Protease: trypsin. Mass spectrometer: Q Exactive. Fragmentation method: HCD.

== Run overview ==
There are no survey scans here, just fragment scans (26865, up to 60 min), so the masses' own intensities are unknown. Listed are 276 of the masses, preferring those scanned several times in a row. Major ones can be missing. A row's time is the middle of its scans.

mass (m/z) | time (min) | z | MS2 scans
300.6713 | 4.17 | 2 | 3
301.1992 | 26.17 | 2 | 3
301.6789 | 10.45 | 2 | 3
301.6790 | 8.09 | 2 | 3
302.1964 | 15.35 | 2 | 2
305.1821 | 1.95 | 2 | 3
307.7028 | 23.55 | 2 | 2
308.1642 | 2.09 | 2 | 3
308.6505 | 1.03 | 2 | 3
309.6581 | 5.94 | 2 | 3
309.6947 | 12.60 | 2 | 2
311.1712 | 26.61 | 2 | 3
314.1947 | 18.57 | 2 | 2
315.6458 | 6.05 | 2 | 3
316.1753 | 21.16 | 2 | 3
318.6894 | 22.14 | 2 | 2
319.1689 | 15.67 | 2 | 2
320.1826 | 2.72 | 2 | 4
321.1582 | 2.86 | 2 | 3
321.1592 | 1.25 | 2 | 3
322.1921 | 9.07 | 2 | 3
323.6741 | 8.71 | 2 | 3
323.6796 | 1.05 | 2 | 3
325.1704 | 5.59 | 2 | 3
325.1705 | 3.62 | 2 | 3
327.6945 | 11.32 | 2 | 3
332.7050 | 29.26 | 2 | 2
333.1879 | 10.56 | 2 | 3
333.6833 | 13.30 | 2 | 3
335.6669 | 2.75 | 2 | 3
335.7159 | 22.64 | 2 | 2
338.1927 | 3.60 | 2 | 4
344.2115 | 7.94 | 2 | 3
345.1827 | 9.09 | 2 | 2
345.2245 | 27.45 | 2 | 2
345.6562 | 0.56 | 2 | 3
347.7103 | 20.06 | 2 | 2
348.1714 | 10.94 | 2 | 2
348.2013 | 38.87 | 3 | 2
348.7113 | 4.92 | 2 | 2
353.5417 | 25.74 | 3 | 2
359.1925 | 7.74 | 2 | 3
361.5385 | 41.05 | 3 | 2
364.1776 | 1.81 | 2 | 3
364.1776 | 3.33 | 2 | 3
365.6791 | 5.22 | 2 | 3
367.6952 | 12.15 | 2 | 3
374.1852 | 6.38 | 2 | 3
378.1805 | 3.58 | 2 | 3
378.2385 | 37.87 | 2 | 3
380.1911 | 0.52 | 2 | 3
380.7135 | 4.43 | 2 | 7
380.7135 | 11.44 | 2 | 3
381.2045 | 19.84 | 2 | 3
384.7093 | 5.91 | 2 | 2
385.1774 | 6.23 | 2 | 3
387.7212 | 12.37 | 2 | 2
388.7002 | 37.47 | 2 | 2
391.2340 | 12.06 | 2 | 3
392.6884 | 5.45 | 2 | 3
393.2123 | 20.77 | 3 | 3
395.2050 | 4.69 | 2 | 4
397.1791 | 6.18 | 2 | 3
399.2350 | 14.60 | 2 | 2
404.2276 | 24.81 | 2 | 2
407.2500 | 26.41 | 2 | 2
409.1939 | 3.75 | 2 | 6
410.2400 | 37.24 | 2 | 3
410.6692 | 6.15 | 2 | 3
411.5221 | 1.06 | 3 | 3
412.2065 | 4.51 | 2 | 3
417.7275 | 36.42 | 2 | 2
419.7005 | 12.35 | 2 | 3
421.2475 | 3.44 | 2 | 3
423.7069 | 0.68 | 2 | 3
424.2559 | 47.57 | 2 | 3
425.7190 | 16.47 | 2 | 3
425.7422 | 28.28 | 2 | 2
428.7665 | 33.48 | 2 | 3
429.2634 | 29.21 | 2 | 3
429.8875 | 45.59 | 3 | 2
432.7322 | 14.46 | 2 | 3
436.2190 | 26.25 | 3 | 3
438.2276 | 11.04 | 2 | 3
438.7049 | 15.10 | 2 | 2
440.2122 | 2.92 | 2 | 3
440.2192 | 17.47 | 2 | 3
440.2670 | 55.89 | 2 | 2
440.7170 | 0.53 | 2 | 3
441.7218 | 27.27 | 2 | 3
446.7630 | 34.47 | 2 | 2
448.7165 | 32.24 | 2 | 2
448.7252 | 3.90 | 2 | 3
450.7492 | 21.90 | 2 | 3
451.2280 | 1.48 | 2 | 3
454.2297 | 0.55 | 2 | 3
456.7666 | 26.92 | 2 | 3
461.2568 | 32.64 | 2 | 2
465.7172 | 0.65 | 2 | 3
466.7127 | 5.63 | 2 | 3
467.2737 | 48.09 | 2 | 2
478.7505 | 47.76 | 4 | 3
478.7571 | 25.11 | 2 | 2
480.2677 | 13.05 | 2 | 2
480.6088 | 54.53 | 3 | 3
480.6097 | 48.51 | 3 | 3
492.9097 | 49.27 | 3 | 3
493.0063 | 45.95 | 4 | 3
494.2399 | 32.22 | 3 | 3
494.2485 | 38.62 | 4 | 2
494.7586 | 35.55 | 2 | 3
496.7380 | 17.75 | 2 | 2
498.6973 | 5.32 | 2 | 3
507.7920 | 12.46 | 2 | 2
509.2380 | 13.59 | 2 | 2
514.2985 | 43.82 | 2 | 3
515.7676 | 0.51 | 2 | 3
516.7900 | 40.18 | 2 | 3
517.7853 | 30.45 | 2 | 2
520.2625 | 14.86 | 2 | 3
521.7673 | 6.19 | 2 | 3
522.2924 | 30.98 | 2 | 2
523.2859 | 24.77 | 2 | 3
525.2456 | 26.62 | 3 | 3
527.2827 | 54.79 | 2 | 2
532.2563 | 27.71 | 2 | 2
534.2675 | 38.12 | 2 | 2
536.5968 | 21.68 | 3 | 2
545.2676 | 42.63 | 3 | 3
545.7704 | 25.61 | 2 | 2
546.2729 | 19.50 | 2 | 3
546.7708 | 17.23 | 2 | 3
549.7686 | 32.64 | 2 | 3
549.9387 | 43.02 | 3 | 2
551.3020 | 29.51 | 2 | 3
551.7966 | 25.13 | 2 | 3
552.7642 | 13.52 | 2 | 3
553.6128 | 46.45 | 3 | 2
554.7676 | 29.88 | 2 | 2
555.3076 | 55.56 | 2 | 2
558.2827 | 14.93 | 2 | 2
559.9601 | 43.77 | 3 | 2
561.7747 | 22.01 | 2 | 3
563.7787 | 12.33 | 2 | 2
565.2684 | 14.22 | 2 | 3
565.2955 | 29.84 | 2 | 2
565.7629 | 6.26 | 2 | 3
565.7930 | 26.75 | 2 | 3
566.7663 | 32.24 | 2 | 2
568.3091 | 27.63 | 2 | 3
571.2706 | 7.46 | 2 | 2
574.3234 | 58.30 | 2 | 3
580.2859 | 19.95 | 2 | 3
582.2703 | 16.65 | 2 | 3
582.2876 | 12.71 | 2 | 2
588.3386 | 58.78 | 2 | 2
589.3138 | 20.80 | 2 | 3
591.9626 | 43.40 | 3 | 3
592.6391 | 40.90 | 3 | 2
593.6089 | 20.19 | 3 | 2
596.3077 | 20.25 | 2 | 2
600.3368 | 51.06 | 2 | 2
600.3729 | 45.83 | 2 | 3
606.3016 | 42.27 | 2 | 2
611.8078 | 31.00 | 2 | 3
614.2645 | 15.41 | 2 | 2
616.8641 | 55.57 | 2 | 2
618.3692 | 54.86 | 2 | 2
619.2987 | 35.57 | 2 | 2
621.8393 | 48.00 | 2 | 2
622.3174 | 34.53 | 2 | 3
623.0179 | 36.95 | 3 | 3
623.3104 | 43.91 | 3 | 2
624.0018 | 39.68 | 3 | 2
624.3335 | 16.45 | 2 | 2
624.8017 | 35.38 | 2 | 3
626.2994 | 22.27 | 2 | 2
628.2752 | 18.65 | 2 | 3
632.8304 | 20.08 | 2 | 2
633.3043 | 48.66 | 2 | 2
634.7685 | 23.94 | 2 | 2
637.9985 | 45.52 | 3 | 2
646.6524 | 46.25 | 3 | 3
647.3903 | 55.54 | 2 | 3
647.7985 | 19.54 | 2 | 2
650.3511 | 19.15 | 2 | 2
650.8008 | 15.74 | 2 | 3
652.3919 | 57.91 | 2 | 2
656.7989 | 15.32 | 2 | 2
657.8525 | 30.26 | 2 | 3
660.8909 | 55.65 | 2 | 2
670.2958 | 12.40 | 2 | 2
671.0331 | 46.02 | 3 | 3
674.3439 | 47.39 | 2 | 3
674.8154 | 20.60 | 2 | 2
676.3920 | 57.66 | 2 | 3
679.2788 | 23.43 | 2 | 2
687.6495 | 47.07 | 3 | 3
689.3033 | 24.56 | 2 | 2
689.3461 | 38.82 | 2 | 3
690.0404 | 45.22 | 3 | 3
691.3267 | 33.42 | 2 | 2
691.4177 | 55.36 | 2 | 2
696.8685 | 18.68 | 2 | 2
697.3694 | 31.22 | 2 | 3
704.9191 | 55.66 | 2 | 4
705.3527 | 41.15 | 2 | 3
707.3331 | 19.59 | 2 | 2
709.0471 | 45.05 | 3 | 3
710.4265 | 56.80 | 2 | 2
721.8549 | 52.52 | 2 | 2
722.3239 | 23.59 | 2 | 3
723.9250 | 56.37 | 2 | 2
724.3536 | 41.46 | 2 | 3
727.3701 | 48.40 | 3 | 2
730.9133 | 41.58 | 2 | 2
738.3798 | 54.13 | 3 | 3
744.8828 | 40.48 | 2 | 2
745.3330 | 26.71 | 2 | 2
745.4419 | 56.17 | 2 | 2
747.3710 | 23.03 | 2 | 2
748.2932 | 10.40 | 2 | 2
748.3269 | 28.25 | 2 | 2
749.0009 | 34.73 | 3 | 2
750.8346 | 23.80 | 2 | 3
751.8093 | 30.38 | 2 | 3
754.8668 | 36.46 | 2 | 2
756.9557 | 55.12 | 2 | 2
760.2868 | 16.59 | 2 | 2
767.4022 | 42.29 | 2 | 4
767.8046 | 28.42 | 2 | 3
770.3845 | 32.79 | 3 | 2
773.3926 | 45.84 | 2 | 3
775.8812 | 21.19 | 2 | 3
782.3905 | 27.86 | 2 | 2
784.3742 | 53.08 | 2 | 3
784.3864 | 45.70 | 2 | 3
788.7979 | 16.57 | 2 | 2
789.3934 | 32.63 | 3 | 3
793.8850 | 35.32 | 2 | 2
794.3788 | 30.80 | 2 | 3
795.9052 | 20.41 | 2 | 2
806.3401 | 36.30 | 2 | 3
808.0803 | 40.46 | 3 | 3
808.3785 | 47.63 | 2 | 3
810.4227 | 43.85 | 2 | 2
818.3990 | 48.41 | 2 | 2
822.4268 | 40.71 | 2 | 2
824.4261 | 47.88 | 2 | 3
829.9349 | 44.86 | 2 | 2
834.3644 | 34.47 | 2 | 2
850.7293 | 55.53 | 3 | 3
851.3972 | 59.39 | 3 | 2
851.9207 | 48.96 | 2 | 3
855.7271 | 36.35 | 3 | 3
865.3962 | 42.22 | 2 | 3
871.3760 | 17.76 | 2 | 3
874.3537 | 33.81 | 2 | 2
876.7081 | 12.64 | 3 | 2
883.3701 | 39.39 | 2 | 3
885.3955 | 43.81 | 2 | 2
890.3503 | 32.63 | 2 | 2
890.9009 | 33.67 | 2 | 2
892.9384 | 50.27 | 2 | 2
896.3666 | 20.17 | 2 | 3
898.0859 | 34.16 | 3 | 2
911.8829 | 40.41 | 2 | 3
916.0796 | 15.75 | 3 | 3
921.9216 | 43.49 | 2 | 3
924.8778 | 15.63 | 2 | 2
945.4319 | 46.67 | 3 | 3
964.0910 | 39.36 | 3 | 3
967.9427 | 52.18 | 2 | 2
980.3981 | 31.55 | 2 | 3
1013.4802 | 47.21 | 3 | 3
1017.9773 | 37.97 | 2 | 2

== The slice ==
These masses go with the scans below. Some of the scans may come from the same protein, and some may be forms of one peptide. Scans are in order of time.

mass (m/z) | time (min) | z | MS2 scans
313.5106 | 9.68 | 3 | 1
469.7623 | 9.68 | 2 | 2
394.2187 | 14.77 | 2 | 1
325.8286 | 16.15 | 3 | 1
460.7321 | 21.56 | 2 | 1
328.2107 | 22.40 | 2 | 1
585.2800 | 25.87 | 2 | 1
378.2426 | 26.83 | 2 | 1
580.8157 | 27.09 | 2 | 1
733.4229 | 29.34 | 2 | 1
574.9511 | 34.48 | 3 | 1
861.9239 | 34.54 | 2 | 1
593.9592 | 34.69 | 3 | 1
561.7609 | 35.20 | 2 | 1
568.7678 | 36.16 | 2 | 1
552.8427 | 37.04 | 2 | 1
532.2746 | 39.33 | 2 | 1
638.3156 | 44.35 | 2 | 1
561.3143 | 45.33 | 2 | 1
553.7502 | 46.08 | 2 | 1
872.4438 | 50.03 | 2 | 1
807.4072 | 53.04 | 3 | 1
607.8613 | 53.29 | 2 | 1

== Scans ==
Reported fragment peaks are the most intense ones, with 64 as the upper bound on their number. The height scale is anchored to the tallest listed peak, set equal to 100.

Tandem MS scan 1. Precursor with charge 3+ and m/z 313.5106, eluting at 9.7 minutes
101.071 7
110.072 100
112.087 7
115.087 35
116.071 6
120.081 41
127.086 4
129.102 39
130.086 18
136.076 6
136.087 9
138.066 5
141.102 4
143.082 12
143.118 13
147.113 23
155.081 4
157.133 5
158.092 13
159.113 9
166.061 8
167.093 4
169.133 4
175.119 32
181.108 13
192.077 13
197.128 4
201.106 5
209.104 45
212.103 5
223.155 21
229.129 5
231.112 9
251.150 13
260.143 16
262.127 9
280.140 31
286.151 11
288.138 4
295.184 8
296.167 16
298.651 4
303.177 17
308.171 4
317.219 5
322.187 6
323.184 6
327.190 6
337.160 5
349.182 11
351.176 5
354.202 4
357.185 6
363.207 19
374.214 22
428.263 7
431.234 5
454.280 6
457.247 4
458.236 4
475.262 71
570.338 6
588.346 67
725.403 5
Peptide call: AAAHITAGAR
ID confidence: 0.99
Ions assigned: imm(H) (110.072), imm(R-NH3) (112.087), a2+ (115.087), b2+ (143.082), y1-NH3+ (158.092), y1+ (175.119), internal AH-CO (181.108), internal AH (209.104), internal HI-CO (223.155), y2-NH3+ (229.129), internal HI (251.150), internal AAH (280.140), y3-NH3+ (286.151), y3+ (303.177), internal AHI (322.187), a4+ (323.184), b4+ (351.176), y7-H2O++ (354.202), y4-NH3+ (357.185), y7++ (363.207), y4+ (374.214), y5-H2O+ (457.247), y5-NH3+ (458.236), y5+ (475.262), y6-H2O+ (570.338), y6+ (588.346), y7+ (725.403)

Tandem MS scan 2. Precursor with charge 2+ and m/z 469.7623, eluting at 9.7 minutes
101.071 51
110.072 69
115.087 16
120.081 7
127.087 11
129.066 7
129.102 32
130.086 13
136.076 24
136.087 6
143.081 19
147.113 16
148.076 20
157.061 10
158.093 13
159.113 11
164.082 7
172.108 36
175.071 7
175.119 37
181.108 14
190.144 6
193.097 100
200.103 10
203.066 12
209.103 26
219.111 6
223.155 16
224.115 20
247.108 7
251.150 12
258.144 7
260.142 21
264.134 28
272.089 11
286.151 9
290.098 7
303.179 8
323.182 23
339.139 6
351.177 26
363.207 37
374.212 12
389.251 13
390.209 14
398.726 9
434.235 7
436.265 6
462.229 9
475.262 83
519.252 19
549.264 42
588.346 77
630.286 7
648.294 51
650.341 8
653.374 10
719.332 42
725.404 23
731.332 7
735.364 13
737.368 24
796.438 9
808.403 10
Same neutral mass as scan 1, at another charge and at about the same time. Recurring here: that scan's b4+, y1+, y3+, y4+, y5+, y6+, y7+ and y7++.
Peptide call: AAAHITAGAR
ID confidence: 0.99
Ions assigned: imm(H) (110.072), a2+ (115.087), b2+ (143.081), y1-NH3+ (158.093), y1+ (175.119), internal AGA (200.103), y3-NH3+ (286.151), y3+ (303.179), a4+ (323.182), b4+ (351.177), y7++ (363.207), y4+ (374.212), y8-NH3++ (390.209), y8++ (398.726), y5+ (475.262), y6+ (588.346), y7+ (725.404), y8+ (796.438)

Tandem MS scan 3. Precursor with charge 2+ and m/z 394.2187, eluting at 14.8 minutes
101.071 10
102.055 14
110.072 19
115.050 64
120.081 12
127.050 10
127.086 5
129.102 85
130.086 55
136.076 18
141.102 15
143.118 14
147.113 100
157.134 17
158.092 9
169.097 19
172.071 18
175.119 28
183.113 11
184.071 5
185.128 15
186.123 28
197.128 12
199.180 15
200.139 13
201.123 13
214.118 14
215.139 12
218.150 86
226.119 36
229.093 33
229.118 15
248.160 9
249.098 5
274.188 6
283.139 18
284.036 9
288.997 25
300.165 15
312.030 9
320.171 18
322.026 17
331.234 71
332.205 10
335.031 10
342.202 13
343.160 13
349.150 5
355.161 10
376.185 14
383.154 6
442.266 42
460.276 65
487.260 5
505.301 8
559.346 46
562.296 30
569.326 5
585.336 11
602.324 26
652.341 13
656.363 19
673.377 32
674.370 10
Peptide call: GGNVELAK
ID confidence: 0.99
Ions assigned: imm(E) (102.055), b2+ (115.050), y1-H2O+ (129.102), y1-NH3+ (130.086), y1+ (147.113), internal LA-CO (157.134), internal GN (172.071), internal LA (185.128), internal NV-CO (186.123), y2-H2O+ (200.139), y2-NH3+ (201.123), internal NV (214.118), y2+ (218.150), b3+ (229.093), internal VE (229.118), y3+ (331.234), internal VEL (342.202), internal NVE (343.160), y4-H2O+ (442.266), y4+ (460.276), y5+ (559.346), y6-NH3+ (656.363)

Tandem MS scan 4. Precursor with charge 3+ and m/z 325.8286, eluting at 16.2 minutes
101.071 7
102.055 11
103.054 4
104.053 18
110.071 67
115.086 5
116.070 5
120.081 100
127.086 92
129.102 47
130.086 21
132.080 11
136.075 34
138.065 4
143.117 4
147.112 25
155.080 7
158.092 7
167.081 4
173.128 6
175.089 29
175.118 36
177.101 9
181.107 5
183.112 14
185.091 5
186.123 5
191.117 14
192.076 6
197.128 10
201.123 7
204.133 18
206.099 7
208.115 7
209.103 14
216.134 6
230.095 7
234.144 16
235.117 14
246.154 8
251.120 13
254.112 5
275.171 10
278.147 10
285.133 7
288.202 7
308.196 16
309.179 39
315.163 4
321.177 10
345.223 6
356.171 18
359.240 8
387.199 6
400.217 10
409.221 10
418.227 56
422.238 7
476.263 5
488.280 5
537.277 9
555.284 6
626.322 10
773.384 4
Peptide call: AMFAHPSSK
ID confidence: 0.99
Ions assigned: imm(M) (104.053), imm(H) (110.071), imm(F) (120.081), y1-H2O+ (129.102), y1-NH3+ (130.086), y1+ (147.112), internal PS-H2O (167.081), a2+ (175.089), internal AH-CO (181.107), internal PS (185.091), internal AH (209.103), y2-H2O+ (216.134), y2+ (234.144), internal HP (235.117), y5++ (278.147), y3+ (321.177), internal FAH (356.171), y7++ (387.199), y4-H2O+ (400.217), y4+ (418.227), y5-H2O+ (537.277), y5+ (555.284), y6+ (626.322), y7+ (773.384)

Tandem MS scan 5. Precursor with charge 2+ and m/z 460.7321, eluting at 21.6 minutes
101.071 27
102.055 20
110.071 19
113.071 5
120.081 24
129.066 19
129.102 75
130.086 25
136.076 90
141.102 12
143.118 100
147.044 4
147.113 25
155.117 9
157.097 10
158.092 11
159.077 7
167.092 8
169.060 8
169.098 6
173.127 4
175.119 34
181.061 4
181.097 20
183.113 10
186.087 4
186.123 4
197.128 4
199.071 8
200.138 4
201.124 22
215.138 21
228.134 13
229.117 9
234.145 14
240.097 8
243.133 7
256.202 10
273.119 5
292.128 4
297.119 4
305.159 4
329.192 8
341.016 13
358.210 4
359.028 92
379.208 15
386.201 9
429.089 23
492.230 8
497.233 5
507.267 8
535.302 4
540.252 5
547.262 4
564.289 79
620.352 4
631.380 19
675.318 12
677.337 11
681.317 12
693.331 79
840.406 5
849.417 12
Peptide call: AGVEGQGFR
ID confidence: 0.99
Ions assigned: a2+ (101.071), imm(E) (102.055), imm(F) (120.081), b2+ (129.066), y1-NH3+ (158.092), y1+ (175.119), a3+ (200.138), b3+ (228.134), y2-NH3+ (305.159), y3+ (379.208), y4+ (507.267), y5-NH3+ (547.262), y5+ (564.289), y6-H2O+ (675.318), y6+ (693.331), y8+ (849.417)

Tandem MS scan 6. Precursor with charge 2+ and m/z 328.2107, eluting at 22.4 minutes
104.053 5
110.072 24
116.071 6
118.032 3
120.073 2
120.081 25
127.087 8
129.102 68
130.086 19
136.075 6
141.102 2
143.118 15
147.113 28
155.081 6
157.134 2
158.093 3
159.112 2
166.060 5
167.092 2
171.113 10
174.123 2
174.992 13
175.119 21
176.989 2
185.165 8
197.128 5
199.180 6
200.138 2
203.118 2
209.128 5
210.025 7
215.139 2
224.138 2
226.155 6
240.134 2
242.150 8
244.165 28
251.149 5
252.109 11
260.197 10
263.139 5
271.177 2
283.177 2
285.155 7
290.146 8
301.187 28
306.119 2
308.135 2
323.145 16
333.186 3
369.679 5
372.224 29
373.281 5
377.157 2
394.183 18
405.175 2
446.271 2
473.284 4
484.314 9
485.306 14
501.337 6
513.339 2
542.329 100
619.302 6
Peptide call: IGIAGPK
ID confidence: 0.99
Ions assigned: internal GP-CO (127.087), y1-H2O+ (129.102), y1-NH3+ (130.086), a2+ (143.118), y1+ (147.113), internal GP (155.081), b2+ (171.113), y2-H2O+ (226.155), internal GIA (242.150), y2+ (244.165), y3-H2O+ (283.177), y3+ (301.187), y4+ (372.224), y5+ (485.306), y6+ (542.329)

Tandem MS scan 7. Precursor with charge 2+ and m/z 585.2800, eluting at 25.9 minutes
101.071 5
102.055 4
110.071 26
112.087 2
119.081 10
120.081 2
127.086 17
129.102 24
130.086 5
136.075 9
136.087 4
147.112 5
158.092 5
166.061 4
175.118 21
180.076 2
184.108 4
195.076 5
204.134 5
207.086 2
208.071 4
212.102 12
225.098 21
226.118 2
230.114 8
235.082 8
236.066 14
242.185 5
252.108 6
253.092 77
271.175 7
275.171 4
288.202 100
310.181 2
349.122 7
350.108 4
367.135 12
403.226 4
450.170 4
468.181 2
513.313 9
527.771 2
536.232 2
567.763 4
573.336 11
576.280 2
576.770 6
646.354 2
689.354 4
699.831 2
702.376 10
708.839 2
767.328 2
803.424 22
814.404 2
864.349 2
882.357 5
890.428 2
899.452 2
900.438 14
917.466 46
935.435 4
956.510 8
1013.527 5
Peptide call: DHNTEGLDIR
ID confidence: 0.99
Ions assigned: imm(E) (102.055), imm(H) (110.071), imm(R-NH3) (112.087), y1-NH3+ (158.092), y1+ (175.118), a2+ (225.098), b2-H2O+ (235.082), internal HN (252.108), b2+ (253.092), y2-NH3+ (271.175), y2+ (288.202), b3-H2O+ (349.122), b3-NH3+ (350.108), b3+ (367.135), y3+ (403.226), b4-H2O+ (450.170), b4+ (468.181), y9++ (527.771), y5+ (573.336), parent-H2O++ (576.280), parent-NH3++ (576.770), y6+ (702.376), b7+ (767.328), y7+ (803.424), b8-H2O+ (864.349), b8+ (882.357), y8-H2O+ (899.452), y8-NH3+ (900.438), y8+ (917.466)

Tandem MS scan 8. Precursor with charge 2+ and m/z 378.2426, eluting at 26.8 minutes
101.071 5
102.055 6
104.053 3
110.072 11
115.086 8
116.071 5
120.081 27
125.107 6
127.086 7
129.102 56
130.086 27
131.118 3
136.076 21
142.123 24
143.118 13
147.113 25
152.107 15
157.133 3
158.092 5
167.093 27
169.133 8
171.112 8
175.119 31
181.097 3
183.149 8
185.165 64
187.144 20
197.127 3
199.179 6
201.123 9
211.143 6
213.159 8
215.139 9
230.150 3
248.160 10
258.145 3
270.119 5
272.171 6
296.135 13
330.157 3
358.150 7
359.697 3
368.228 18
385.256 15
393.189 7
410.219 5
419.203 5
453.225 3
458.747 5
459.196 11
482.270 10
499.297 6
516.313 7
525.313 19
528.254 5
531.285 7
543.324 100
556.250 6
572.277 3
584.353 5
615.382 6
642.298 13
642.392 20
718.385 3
Peptide call: LVGTPIR
ID confidence: 0.55
Not ruled out: none of these - 0.45
Ions assigned: y1-NH3+ (158.092), y1+ (175.119), a2+ (185.165), b2+ (213.159), internal VGT (258.145), y3-NH3+ (368.228), y3+ (385.256), y5-H2O+ (525.313), y5+ (543.324), y6+ (642.392)

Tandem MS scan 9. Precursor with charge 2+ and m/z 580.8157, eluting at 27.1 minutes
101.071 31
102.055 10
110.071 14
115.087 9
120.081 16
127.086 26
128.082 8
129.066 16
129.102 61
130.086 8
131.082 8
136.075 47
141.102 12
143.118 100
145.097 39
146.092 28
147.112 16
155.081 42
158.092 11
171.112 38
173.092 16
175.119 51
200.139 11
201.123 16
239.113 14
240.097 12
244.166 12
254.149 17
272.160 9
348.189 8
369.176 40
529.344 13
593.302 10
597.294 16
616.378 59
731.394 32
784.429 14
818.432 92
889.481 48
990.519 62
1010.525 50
Peptide call: AVTASDSAAIVR
ID confidence: 0.99
Ions assigned: a2+ (143.118), internal TA-CO (145.097), internal TA-H2O (155.081), y1-NH3+ (158.092), b2+ (171.112), internal TA (173.092), y1+ (175.119), internal VT (201.123), a3+ (244.166), b3-H2O+ (254.149), b3+ (272.160), y5+ (529.344), y6+ (616.378), y8+ (818.432), y10+ (990.519)

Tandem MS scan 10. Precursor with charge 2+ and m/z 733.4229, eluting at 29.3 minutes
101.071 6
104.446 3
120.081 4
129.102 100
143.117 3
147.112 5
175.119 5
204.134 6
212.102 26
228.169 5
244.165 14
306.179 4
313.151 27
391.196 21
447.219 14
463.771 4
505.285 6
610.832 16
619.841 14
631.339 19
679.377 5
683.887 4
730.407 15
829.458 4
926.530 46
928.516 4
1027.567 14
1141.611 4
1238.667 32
Peptide call: VKPNTPVVAIGADGK
ID confidence: 0.99
Ions assigned: y1-H2O+ (129.102), y1+ (147.112), y2+ (204.134), internal PN (212.102), b2+ (228.169), internal PNT (313.151), y5+ (447.219), y10++ (463.771), y11-H2O++ (505.285), y13-H2O++ (610.832), y13++ (619.841), y7+ (631.339), y14++ (683.887), y8+ (730.407), y10+ (926.530), y11+ (1027.567), y12+ (1141.611), y13+ (1238.667)

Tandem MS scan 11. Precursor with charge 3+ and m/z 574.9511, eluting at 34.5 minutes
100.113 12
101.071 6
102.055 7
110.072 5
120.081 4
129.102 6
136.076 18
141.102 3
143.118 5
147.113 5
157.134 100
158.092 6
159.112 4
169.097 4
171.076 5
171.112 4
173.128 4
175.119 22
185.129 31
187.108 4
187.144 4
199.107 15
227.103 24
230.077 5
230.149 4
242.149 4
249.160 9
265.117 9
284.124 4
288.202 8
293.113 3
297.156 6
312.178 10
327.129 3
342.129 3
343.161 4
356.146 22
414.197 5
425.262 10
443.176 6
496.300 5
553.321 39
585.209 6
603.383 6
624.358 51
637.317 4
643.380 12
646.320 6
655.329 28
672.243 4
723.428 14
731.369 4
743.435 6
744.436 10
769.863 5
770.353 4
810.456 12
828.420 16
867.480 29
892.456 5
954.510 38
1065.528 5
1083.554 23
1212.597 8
Peptide call: ALGGDPEESGSVAGALHR
ID confidence: 0.99
Ions assigned: imm(E) (102.055), imm(H) (110.072), internal LG-CO (143.118), a2+ (157.134), y1-NH3+ (158.092), internal SV-CO (159.112), internal SV-H2O (169.097), internal LG (171.112), y1+ (175.119), b2+ (185.129), internal SV (187.108), internal PE-CO (199.107), internal PE (227.103), internal GGD (230.077), b3+ (242.149), y2+ (312.178), internal GGDP (327.129), internal DPE (342.129), internal LGGD (343.161), internal PEE (356.146), b5+ (414.197), y3+ (425.262), internal PEES (443.176), y4+ (496.300), y5+ (553.321), y6+ (624.358), y13-H2O++ (646.320), y13++ (655.329), y7+ (723.428), y16++ (769.863), y8+ (810.456), y9+ (867.480), y10+ (954.510), y11+ (1083.554), y12+ (1212.597)

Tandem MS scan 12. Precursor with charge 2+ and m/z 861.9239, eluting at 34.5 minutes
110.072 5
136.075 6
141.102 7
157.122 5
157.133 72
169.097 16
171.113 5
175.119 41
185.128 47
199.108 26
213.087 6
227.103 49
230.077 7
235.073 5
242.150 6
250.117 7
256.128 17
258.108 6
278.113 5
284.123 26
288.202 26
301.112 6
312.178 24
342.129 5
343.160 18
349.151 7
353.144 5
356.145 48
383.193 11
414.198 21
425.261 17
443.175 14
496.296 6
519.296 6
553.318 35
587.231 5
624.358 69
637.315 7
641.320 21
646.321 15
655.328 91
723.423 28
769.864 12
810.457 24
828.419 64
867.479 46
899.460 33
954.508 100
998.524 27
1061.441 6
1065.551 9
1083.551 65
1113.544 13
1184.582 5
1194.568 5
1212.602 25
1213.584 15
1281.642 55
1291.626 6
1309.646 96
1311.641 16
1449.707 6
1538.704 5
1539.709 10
The same neutral mass as scan 11, in a different charge state and at about the same time. The peaks in common include that scan's y7+, y8+, y9+, y10+, y11+, y12+, y13++ and y16++.
Peptide call: ALGGDPEESGSVAGALHR
ID confidence: 0.99
Ions assigned: imm(H) (110.072), a2+ (157.133), internal LG (171.113), y1+ (175.119), b2+ (185.128), internal PE-CO (199.108), internal DP (213.087), internal PE (227.103), internal GGD (230.077), b3+ (242.150), y2+ (312.178), internal DPE (342.129), internal LGGD (343.160), internal PEE (356.145), b5+ (414.198), y3+ (425.261), internal PEES (443.175), y4+ (496.296), y5+ (553.318), internal PEESGS (587.231), y6+ (624.358), y13-H2O++ (646.321), y13++ (655.328), y7+ (723.423), y16++ (769.864), y8+ (810.457), y9+ (867.479), y10+ (954.508), y11-H2O+ (1065.551), y11+ (1083.551), y12+ (1212.602), y13-H2O+ (1291.626), y13+ (1309.646), y16+ (1538.704), y16+ M+1 (1539.709)

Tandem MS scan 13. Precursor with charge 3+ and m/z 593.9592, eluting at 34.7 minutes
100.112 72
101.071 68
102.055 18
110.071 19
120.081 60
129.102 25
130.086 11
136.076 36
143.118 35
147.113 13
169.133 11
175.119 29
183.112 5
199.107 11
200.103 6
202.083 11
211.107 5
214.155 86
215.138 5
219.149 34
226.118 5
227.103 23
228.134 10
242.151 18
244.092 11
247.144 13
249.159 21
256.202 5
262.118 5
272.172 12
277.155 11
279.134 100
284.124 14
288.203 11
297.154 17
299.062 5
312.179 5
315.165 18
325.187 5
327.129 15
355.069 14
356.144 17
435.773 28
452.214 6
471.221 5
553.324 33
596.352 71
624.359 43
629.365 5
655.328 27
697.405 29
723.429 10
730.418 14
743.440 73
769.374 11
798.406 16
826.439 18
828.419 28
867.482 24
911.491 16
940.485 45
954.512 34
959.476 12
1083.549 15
Compared with scan 12, the neutral mass is about 57.02 Da heavier. Recurring here: scan 12's y2+, y5+, y6+, y7+, y9+, y10+, y11+ and y13++. Moved by the same mass: scan 12's b2+ to 242.151, b5+ to 471.221.
Peptide call: [+57.0215]-ALGGDPEESGSVAGALHR
ID confidence: 0.60
Not ruled out: none of these - 0.40
Ions assigned: a1+ (101.071), imm(E) (102.055), imm(H) (110.071), y1+ (175.119), internal AGA (200.103), a2+ (214.155), internal LGG (228.134), b2+ (242.151), y2+ (312.179), internal GSVA (315.165), internal GGDP (327.129), internal PEE (356.144), b5+ (471.221), y5+ (553.324), y6+ (624.359), y13++ (655.328), y7+ (723.429), y9+ (867.482), y10+ (954.512), y11+ (1083.549)

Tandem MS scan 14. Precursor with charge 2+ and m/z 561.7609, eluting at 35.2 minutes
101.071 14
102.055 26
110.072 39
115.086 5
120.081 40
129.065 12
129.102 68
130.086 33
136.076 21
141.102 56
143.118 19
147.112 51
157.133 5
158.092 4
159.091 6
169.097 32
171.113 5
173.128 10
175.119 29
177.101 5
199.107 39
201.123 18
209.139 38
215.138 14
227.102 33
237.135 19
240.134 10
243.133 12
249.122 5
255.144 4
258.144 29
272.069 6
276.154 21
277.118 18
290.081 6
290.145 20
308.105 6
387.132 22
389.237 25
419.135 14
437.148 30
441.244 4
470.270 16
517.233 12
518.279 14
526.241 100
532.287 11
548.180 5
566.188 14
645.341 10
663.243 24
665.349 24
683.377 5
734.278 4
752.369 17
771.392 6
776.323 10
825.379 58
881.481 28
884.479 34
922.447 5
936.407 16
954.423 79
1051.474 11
Peptide call: APEC[+57.0215]FEIEK
ID confidence: 0.99
Ions assigned: imm(E) (102.055), imm(F) (120.081), y1-H2O+ (129.102), y1-NH3+ (130.086), a2+ (141.102), y1+ (147.112), b2+ (169.097), internal PE-CO (199.107), internal EI-CO (215.138), internal PE (227.102), internal EI (243.133), internal FE-CO (249.122), y2-H2O+ (258.144), internal EC[+57.0215]-H2O (272.069), y2+ (276.154), internal FE (277.118), internal EC[+57.0215] (290.081), internal C[+57.0215]F (308.105), internal PEC[+57.0215] (387.132), y3+ (389.237), internal EC[+57.0215]F-H2O (419.135), internal EC[+57.0215]F (437.148), y8-H2O++ (517.233), y4+ (518.279), y8++ (526.241), internal EC[+57.0215]FE (566.188), internal PEC[+57.0215]FE (663.243), y5+ (665.349), b6+ (734.278), internal PEC[+57.0215]FEI (776.323), y6+ (825.379), y7-H2O+ (936.407), y7+ (954.423), y8+ (1051.474)

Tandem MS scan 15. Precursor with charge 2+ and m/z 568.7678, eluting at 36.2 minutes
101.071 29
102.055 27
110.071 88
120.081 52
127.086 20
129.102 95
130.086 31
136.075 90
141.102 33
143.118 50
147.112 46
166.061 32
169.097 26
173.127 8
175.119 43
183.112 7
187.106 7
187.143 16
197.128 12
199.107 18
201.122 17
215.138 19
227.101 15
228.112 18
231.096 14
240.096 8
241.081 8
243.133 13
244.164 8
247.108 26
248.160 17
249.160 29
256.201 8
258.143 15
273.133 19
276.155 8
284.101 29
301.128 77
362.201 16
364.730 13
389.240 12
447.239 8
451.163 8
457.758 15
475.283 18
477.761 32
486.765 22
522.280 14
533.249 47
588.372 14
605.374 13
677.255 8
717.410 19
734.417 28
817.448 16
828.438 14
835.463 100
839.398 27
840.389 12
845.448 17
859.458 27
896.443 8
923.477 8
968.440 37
Against scan 14, the neutral mass is about 14.01 Da heavier. The peaks in common include scan 14's b2+, y1+, y2+ and y3+. Shifted by that mass, divided by the ion's charge: scan 14's y6+ to 839.398, y7+ to 968.440, y8++ to 533.249.
Peptide call: APEC[+71.0371]FEIEK
ID confidence: 0.70
Not ruled out: none of these - 0.30
Ions assigned: imm(E) (102.055), imm(F) (120.081), y1-H2O+ (129.102), y1-NH3+ (130.086), a2+ (141.102), y1+ (147.112), b2+ (169.097), y2-H2O+ (258.143), y2+ (276.155), y3+ (389.240), internal EC[+71.0371]F (451.163), y8++ (533.249), internal PEC[+71.0371]FE (677.255), y6+ (839.398), y7+ (968.440)

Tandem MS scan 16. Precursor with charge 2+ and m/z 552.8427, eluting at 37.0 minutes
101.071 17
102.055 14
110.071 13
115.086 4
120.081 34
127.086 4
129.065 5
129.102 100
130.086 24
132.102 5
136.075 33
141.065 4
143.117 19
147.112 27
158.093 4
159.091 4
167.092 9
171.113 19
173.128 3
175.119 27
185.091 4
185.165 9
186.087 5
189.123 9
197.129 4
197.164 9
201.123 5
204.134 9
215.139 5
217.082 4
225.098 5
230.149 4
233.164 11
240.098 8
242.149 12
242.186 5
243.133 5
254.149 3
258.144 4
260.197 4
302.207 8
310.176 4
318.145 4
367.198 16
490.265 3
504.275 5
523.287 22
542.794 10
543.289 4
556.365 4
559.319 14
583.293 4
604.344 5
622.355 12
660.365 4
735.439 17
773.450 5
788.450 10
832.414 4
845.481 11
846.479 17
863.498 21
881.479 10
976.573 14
Peptide call: KLQLVGVGYK
ID confidence: 0.99
Ions assigned: imm(Q) (101.071), y1-H2O+ (129.102), y1-NH3+ (130.086), imm(Y) (136.075), y1+ (147.112), b2+ (242.186), y2+ (310.176), y3+ (367.198), y5+ (523.287), y6+ (622.355), y7+ (735.439), y8+ (863.498), y9+ (976.573)

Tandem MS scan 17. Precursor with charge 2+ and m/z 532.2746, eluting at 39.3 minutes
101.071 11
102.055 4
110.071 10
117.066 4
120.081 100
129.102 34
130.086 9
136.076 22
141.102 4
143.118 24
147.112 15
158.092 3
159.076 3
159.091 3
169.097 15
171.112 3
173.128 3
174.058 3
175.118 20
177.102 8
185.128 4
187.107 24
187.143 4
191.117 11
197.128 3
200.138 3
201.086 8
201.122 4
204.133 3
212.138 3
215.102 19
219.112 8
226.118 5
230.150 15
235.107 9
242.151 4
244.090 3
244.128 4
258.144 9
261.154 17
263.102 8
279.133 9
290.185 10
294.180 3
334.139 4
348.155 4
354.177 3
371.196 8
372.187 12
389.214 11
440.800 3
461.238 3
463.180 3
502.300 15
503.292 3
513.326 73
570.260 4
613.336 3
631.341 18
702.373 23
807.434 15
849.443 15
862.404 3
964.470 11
Peptide call: VDFAQ[+0.9840]LQNK
ID confidence: 0.99
Ions assigned: imm(Q) (101.071), imm(F) (120.081), y1-H2O+ (129.102), y1-NH3+ (130.086), y1+ (147.112), a2+ (187.107), internal FA-CO (191.117), internal AQ[+0.9840] (201.086), b2+ (215.102), internal FA (219.112), internal DF-CO (235.107), internal LQ (242.151), y2-NH3+ (244.128), y2+ (261.154), internal DF (263.102), internal DFA (334.139), internal FAQ[+0.9840] (348.155), y3-NH3+ (372.187), y3+ (389.214), internal FAQ[+0.9840]L (461.238), internal DFAQ[+0.9840] (463.180), y4+ (502.300), y5+ (631.341), y6+ (702.373), y7+ (849.443), y8+ (964.470)

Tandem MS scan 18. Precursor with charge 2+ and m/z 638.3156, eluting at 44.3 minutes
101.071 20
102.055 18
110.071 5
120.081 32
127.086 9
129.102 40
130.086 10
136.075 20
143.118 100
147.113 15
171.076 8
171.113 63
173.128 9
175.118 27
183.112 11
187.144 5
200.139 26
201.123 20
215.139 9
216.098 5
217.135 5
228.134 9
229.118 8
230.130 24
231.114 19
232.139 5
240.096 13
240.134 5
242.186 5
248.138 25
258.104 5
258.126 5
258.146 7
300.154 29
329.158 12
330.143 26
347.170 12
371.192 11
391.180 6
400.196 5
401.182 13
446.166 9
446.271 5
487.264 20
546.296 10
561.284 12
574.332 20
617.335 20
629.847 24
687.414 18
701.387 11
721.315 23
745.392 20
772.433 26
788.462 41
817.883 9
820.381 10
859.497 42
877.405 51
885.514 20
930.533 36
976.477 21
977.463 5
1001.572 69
Peptide call: GLEVGVC[+57.0215]GLDEK
ID confidence: 0.99
Ions assigned: imm(E) (102.055), y1-H2O+ (129.102), y1-NH3+ (130.086), a2+ (143.118), y1+ (147.113), b2+ (171.113), y2-H2O+ (258.146), b3+ (300.154), y3+ (391.180), internal C[+57.0215]GLD (446.166), y5+ (561.284), y6+ (721.315), y7+ (820.381), y8+ (877.405), y9+ (976.477)
Apparently also in the isolation window: QFAAATIQTIGR, 2+, precursor 638.85. Ions: y1+ (175.118), y2+ (232.139), b3+ (347.170), y4+ (446.271), y5+ (574.332), y6+ (687.414), y7+ (788.462), y8+ (859.497), y9+ (930.533), y10+ (1001.572)

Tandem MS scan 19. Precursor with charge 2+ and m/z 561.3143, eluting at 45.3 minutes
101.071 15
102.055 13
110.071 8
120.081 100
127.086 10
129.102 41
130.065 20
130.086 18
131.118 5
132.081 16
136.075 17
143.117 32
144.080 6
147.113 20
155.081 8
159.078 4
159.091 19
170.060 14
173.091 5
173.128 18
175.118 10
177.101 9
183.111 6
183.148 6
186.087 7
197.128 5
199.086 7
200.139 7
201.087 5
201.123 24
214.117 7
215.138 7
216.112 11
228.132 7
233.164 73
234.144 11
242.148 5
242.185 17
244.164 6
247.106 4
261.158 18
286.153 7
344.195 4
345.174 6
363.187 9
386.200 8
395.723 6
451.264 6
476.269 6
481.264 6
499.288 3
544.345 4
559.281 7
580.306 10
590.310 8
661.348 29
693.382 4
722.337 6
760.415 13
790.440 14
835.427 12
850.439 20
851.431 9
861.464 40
Peptide call: FITVANIESK
ID confidence: 0.99
Ions assigned: imm(E) (102.055), imm(F) (120.081), y1-H2O+ (129.102), y1-NH3+ (130.086), y1+ (147.113), internal TV-CO (173.128), internal TV-H2O (183.111), internal AN (186.087), internal IT-H2O (197.128), internal NI-CO (200.139), internal TV (201.123), internal IT (215.138), internal NI (228.132), a2+ (233.164), y2+ (234.144), b2+ (261.158), b3-H2O+ (344.195), y3-H2O+ (345.174), y3+ (363.187), internal TVAN (386.200), y4+ (476.269), y5+ (590.310), y6+ (661.348), y7+ (760.415), y8+ (861.464)

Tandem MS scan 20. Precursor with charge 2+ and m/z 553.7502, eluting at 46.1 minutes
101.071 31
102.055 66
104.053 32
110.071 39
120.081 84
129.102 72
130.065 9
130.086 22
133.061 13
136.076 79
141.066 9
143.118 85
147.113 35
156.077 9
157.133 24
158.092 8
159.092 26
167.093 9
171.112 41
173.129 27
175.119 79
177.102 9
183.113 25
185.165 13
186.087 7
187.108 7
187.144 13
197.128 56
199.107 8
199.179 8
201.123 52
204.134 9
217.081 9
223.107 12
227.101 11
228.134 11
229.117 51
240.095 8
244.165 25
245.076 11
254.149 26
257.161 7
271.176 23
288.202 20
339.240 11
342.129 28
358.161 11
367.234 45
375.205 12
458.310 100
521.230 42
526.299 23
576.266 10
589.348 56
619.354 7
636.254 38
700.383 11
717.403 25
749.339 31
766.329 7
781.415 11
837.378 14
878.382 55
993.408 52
Peptide call: IDELDC[+57.0215]WR
ID confidence: 0.99
Ions assigned: imm(E) (102.055), y1-NH3+ (158.092), imm(W) (159.092), y1+ (175.119), a2+ (201.123), b2+ (229.117), b3+ (358.161), y3+ (521.230), y4+ (636.254), y5+ (749.339), y6+ (878.382), y7+ (993.408)

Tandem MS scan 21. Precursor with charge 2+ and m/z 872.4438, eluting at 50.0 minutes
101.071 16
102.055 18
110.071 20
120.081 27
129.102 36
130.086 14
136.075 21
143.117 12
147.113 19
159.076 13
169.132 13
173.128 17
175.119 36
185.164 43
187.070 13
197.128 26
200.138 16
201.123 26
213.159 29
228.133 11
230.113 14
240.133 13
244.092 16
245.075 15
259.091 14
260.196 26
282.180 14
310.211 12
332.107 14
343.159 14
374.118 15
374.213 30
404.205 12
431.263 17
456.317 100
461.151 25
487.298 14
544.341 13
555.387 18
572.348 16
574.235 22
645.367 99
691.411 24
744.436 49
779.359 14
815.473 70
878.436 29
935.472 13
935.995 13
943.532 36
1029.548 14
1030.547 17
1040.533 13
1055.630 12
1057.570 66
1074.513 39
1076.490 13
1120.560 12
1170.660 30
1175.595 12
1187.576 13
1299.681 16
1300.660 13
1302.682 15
Peptide call: ISDEELNQAVGTIAQR
ID confidence: 0.99
Ions assigned: imm(Q) (101.071), imm(E) (102.055), a2+ (173.128), y1+ (175.119), b2+ (201.123), internal AVG (228.133), internal SDE (332.107), internal DEE (374.118), y3+ (374.213), internal SDEE (461.151), y4+ (487.298), b5+ (574.235), y6+ (645.367), y7+ (744.436), y8+ (815.473), y9+ (943.532), y10+ (1057.570), y11+ (1170.660)

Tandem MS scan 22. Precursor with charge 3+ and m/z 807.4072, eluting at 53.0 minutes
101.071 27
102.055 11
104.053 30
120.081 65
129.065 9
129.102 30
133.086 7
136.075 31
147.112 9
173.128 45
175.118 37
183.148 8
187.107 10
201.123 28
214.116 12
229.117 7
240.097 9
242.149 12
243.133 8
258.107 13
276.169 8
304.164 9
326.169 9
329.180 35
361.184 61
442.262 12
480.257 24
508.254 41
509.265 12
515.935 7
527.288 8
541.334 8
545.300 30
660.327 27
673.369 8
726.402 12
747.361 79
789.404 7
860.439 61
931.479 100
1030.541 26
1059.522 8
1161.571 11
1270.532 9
Peptide call: TVQLVNAFEEQMVALSDEQLR
ID confidence: 0.99
Ions assigned: imm(Q) (101.071), imm(E) (102.055), imm(M) (104.053), imm(F) (120.081), a2+ (173.128), y1+ (175.118), b2+ (201.123), internal VN (214.116), internal EQ-H2O (240.097), internal QL (242.149), internal EQ (258.107), b3+ (329.180), b4+ (442.262), y4-H2O+ (527.288), b5+ (541.334), y4+ (545.300), y5+ (660.327), b7+ (726.402), y6+ (747.361), y7+ (860.439), y8+ (931.479), y9+ (1030.541), y10+ (1161.571)

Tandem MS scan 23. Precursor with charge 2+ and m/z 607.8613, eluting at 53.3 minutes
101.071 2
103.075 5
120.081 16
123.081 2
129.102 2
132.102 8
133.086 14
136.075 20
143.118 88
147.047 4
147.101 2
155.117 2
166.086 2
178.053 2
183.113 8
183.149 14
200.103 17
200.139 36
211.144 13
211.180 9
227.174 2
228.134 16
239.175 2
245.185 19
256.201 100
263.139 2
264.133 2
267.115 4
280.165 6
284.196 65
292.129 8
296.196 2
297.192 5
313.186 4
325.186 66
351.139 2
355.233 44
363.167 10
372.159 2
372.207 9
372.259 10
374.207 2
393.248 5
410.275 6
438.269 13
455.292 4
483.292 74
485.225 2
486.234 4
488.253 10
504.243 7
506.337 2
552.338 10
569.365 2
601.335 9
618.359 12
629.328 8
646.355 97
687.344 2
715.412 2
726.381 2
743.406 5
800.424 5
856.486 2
Peptide call: [+57.0215]-LIAQYPLNIL
ID confidence: 0.75
Not ruled out: none of these - 0.25
Ions assigned: imm(Q) (101.071), y1+ (132.102), imm(Y) (136.075), a1+ (143.118), internal PL-CO (183.149), internal AQ (200.103), internal LN-CO (200.139), internal PL (211.144), y2-H2O+ (227.174), internal LN (228.134), y2+ (245.185), a2+ (256.201), internal QY-CO (264.133), b2+ (284.196), internal QY (292.129), internal IAQ (313.186), internal PLN (325.186), b3+ (355.233), internal AQY (363.167), internal YPL (374.207), internal PLNI (438.269), b4+ (483.292), internal YPLN (488.253), y5-NH3+ (552.338), y5+ (569.365), a5+ (618.359), b5-NH3+ (629.328), b5+ (646.355), a6+ (715.412), b6-NH3+ (726.381), b6+ (743.406), b7+ (856.486)

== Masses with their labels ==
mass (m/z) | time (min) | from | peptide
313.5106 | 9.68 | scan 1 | AAAHITAGAR
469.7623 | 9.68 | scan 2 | AAAHITAGAR
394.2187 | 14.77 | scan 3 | GGNVELAK
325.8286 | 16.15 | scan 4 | AMFAHPSSK
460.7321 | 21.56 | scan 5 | AGVEGQGFR
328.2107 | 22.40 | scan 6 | IGIAGPK
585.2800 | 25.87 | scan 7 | DHNTEGLDIR
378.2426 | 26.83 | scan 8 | LVGTPIR (uncertain)
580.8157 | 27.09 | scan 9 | AVTASDSAAIVR
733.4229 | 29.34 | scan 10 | VKPNTPVVAIGADGK
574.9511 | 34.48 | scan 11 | ALGGDPEESGSVAGALHR
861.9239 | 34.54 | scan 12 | ALGGDPEESGSVAGALHR
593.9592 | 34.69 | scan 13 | [+57.0215]-ALGGDPEESGSVAGALHR (uncertain)
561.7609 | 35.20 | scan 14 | APEC[+57.0215]FEIEK
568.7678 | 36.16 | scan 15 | APEC[+71.0371]FEIEK (uncertain)
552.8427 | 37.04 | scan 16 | KLQLVGVGYK
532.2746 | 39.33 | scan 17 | VDFAQ[+0.9840]LQNK
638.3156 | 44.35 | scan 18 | GLEVGVC[+57.0215]GLDEK
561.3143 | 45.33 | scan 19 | FITVANIESK
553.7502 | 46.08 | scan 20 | IDELDC[+57.0215]WR
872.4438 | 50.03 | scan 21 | ISDEELNQAVGTIAQR
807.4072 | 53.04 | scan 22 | TVQLVNAFEEQMVALSDEQLR
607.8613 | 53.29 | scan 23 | [+57.0215]-LIAQYPLNIL (uncertain)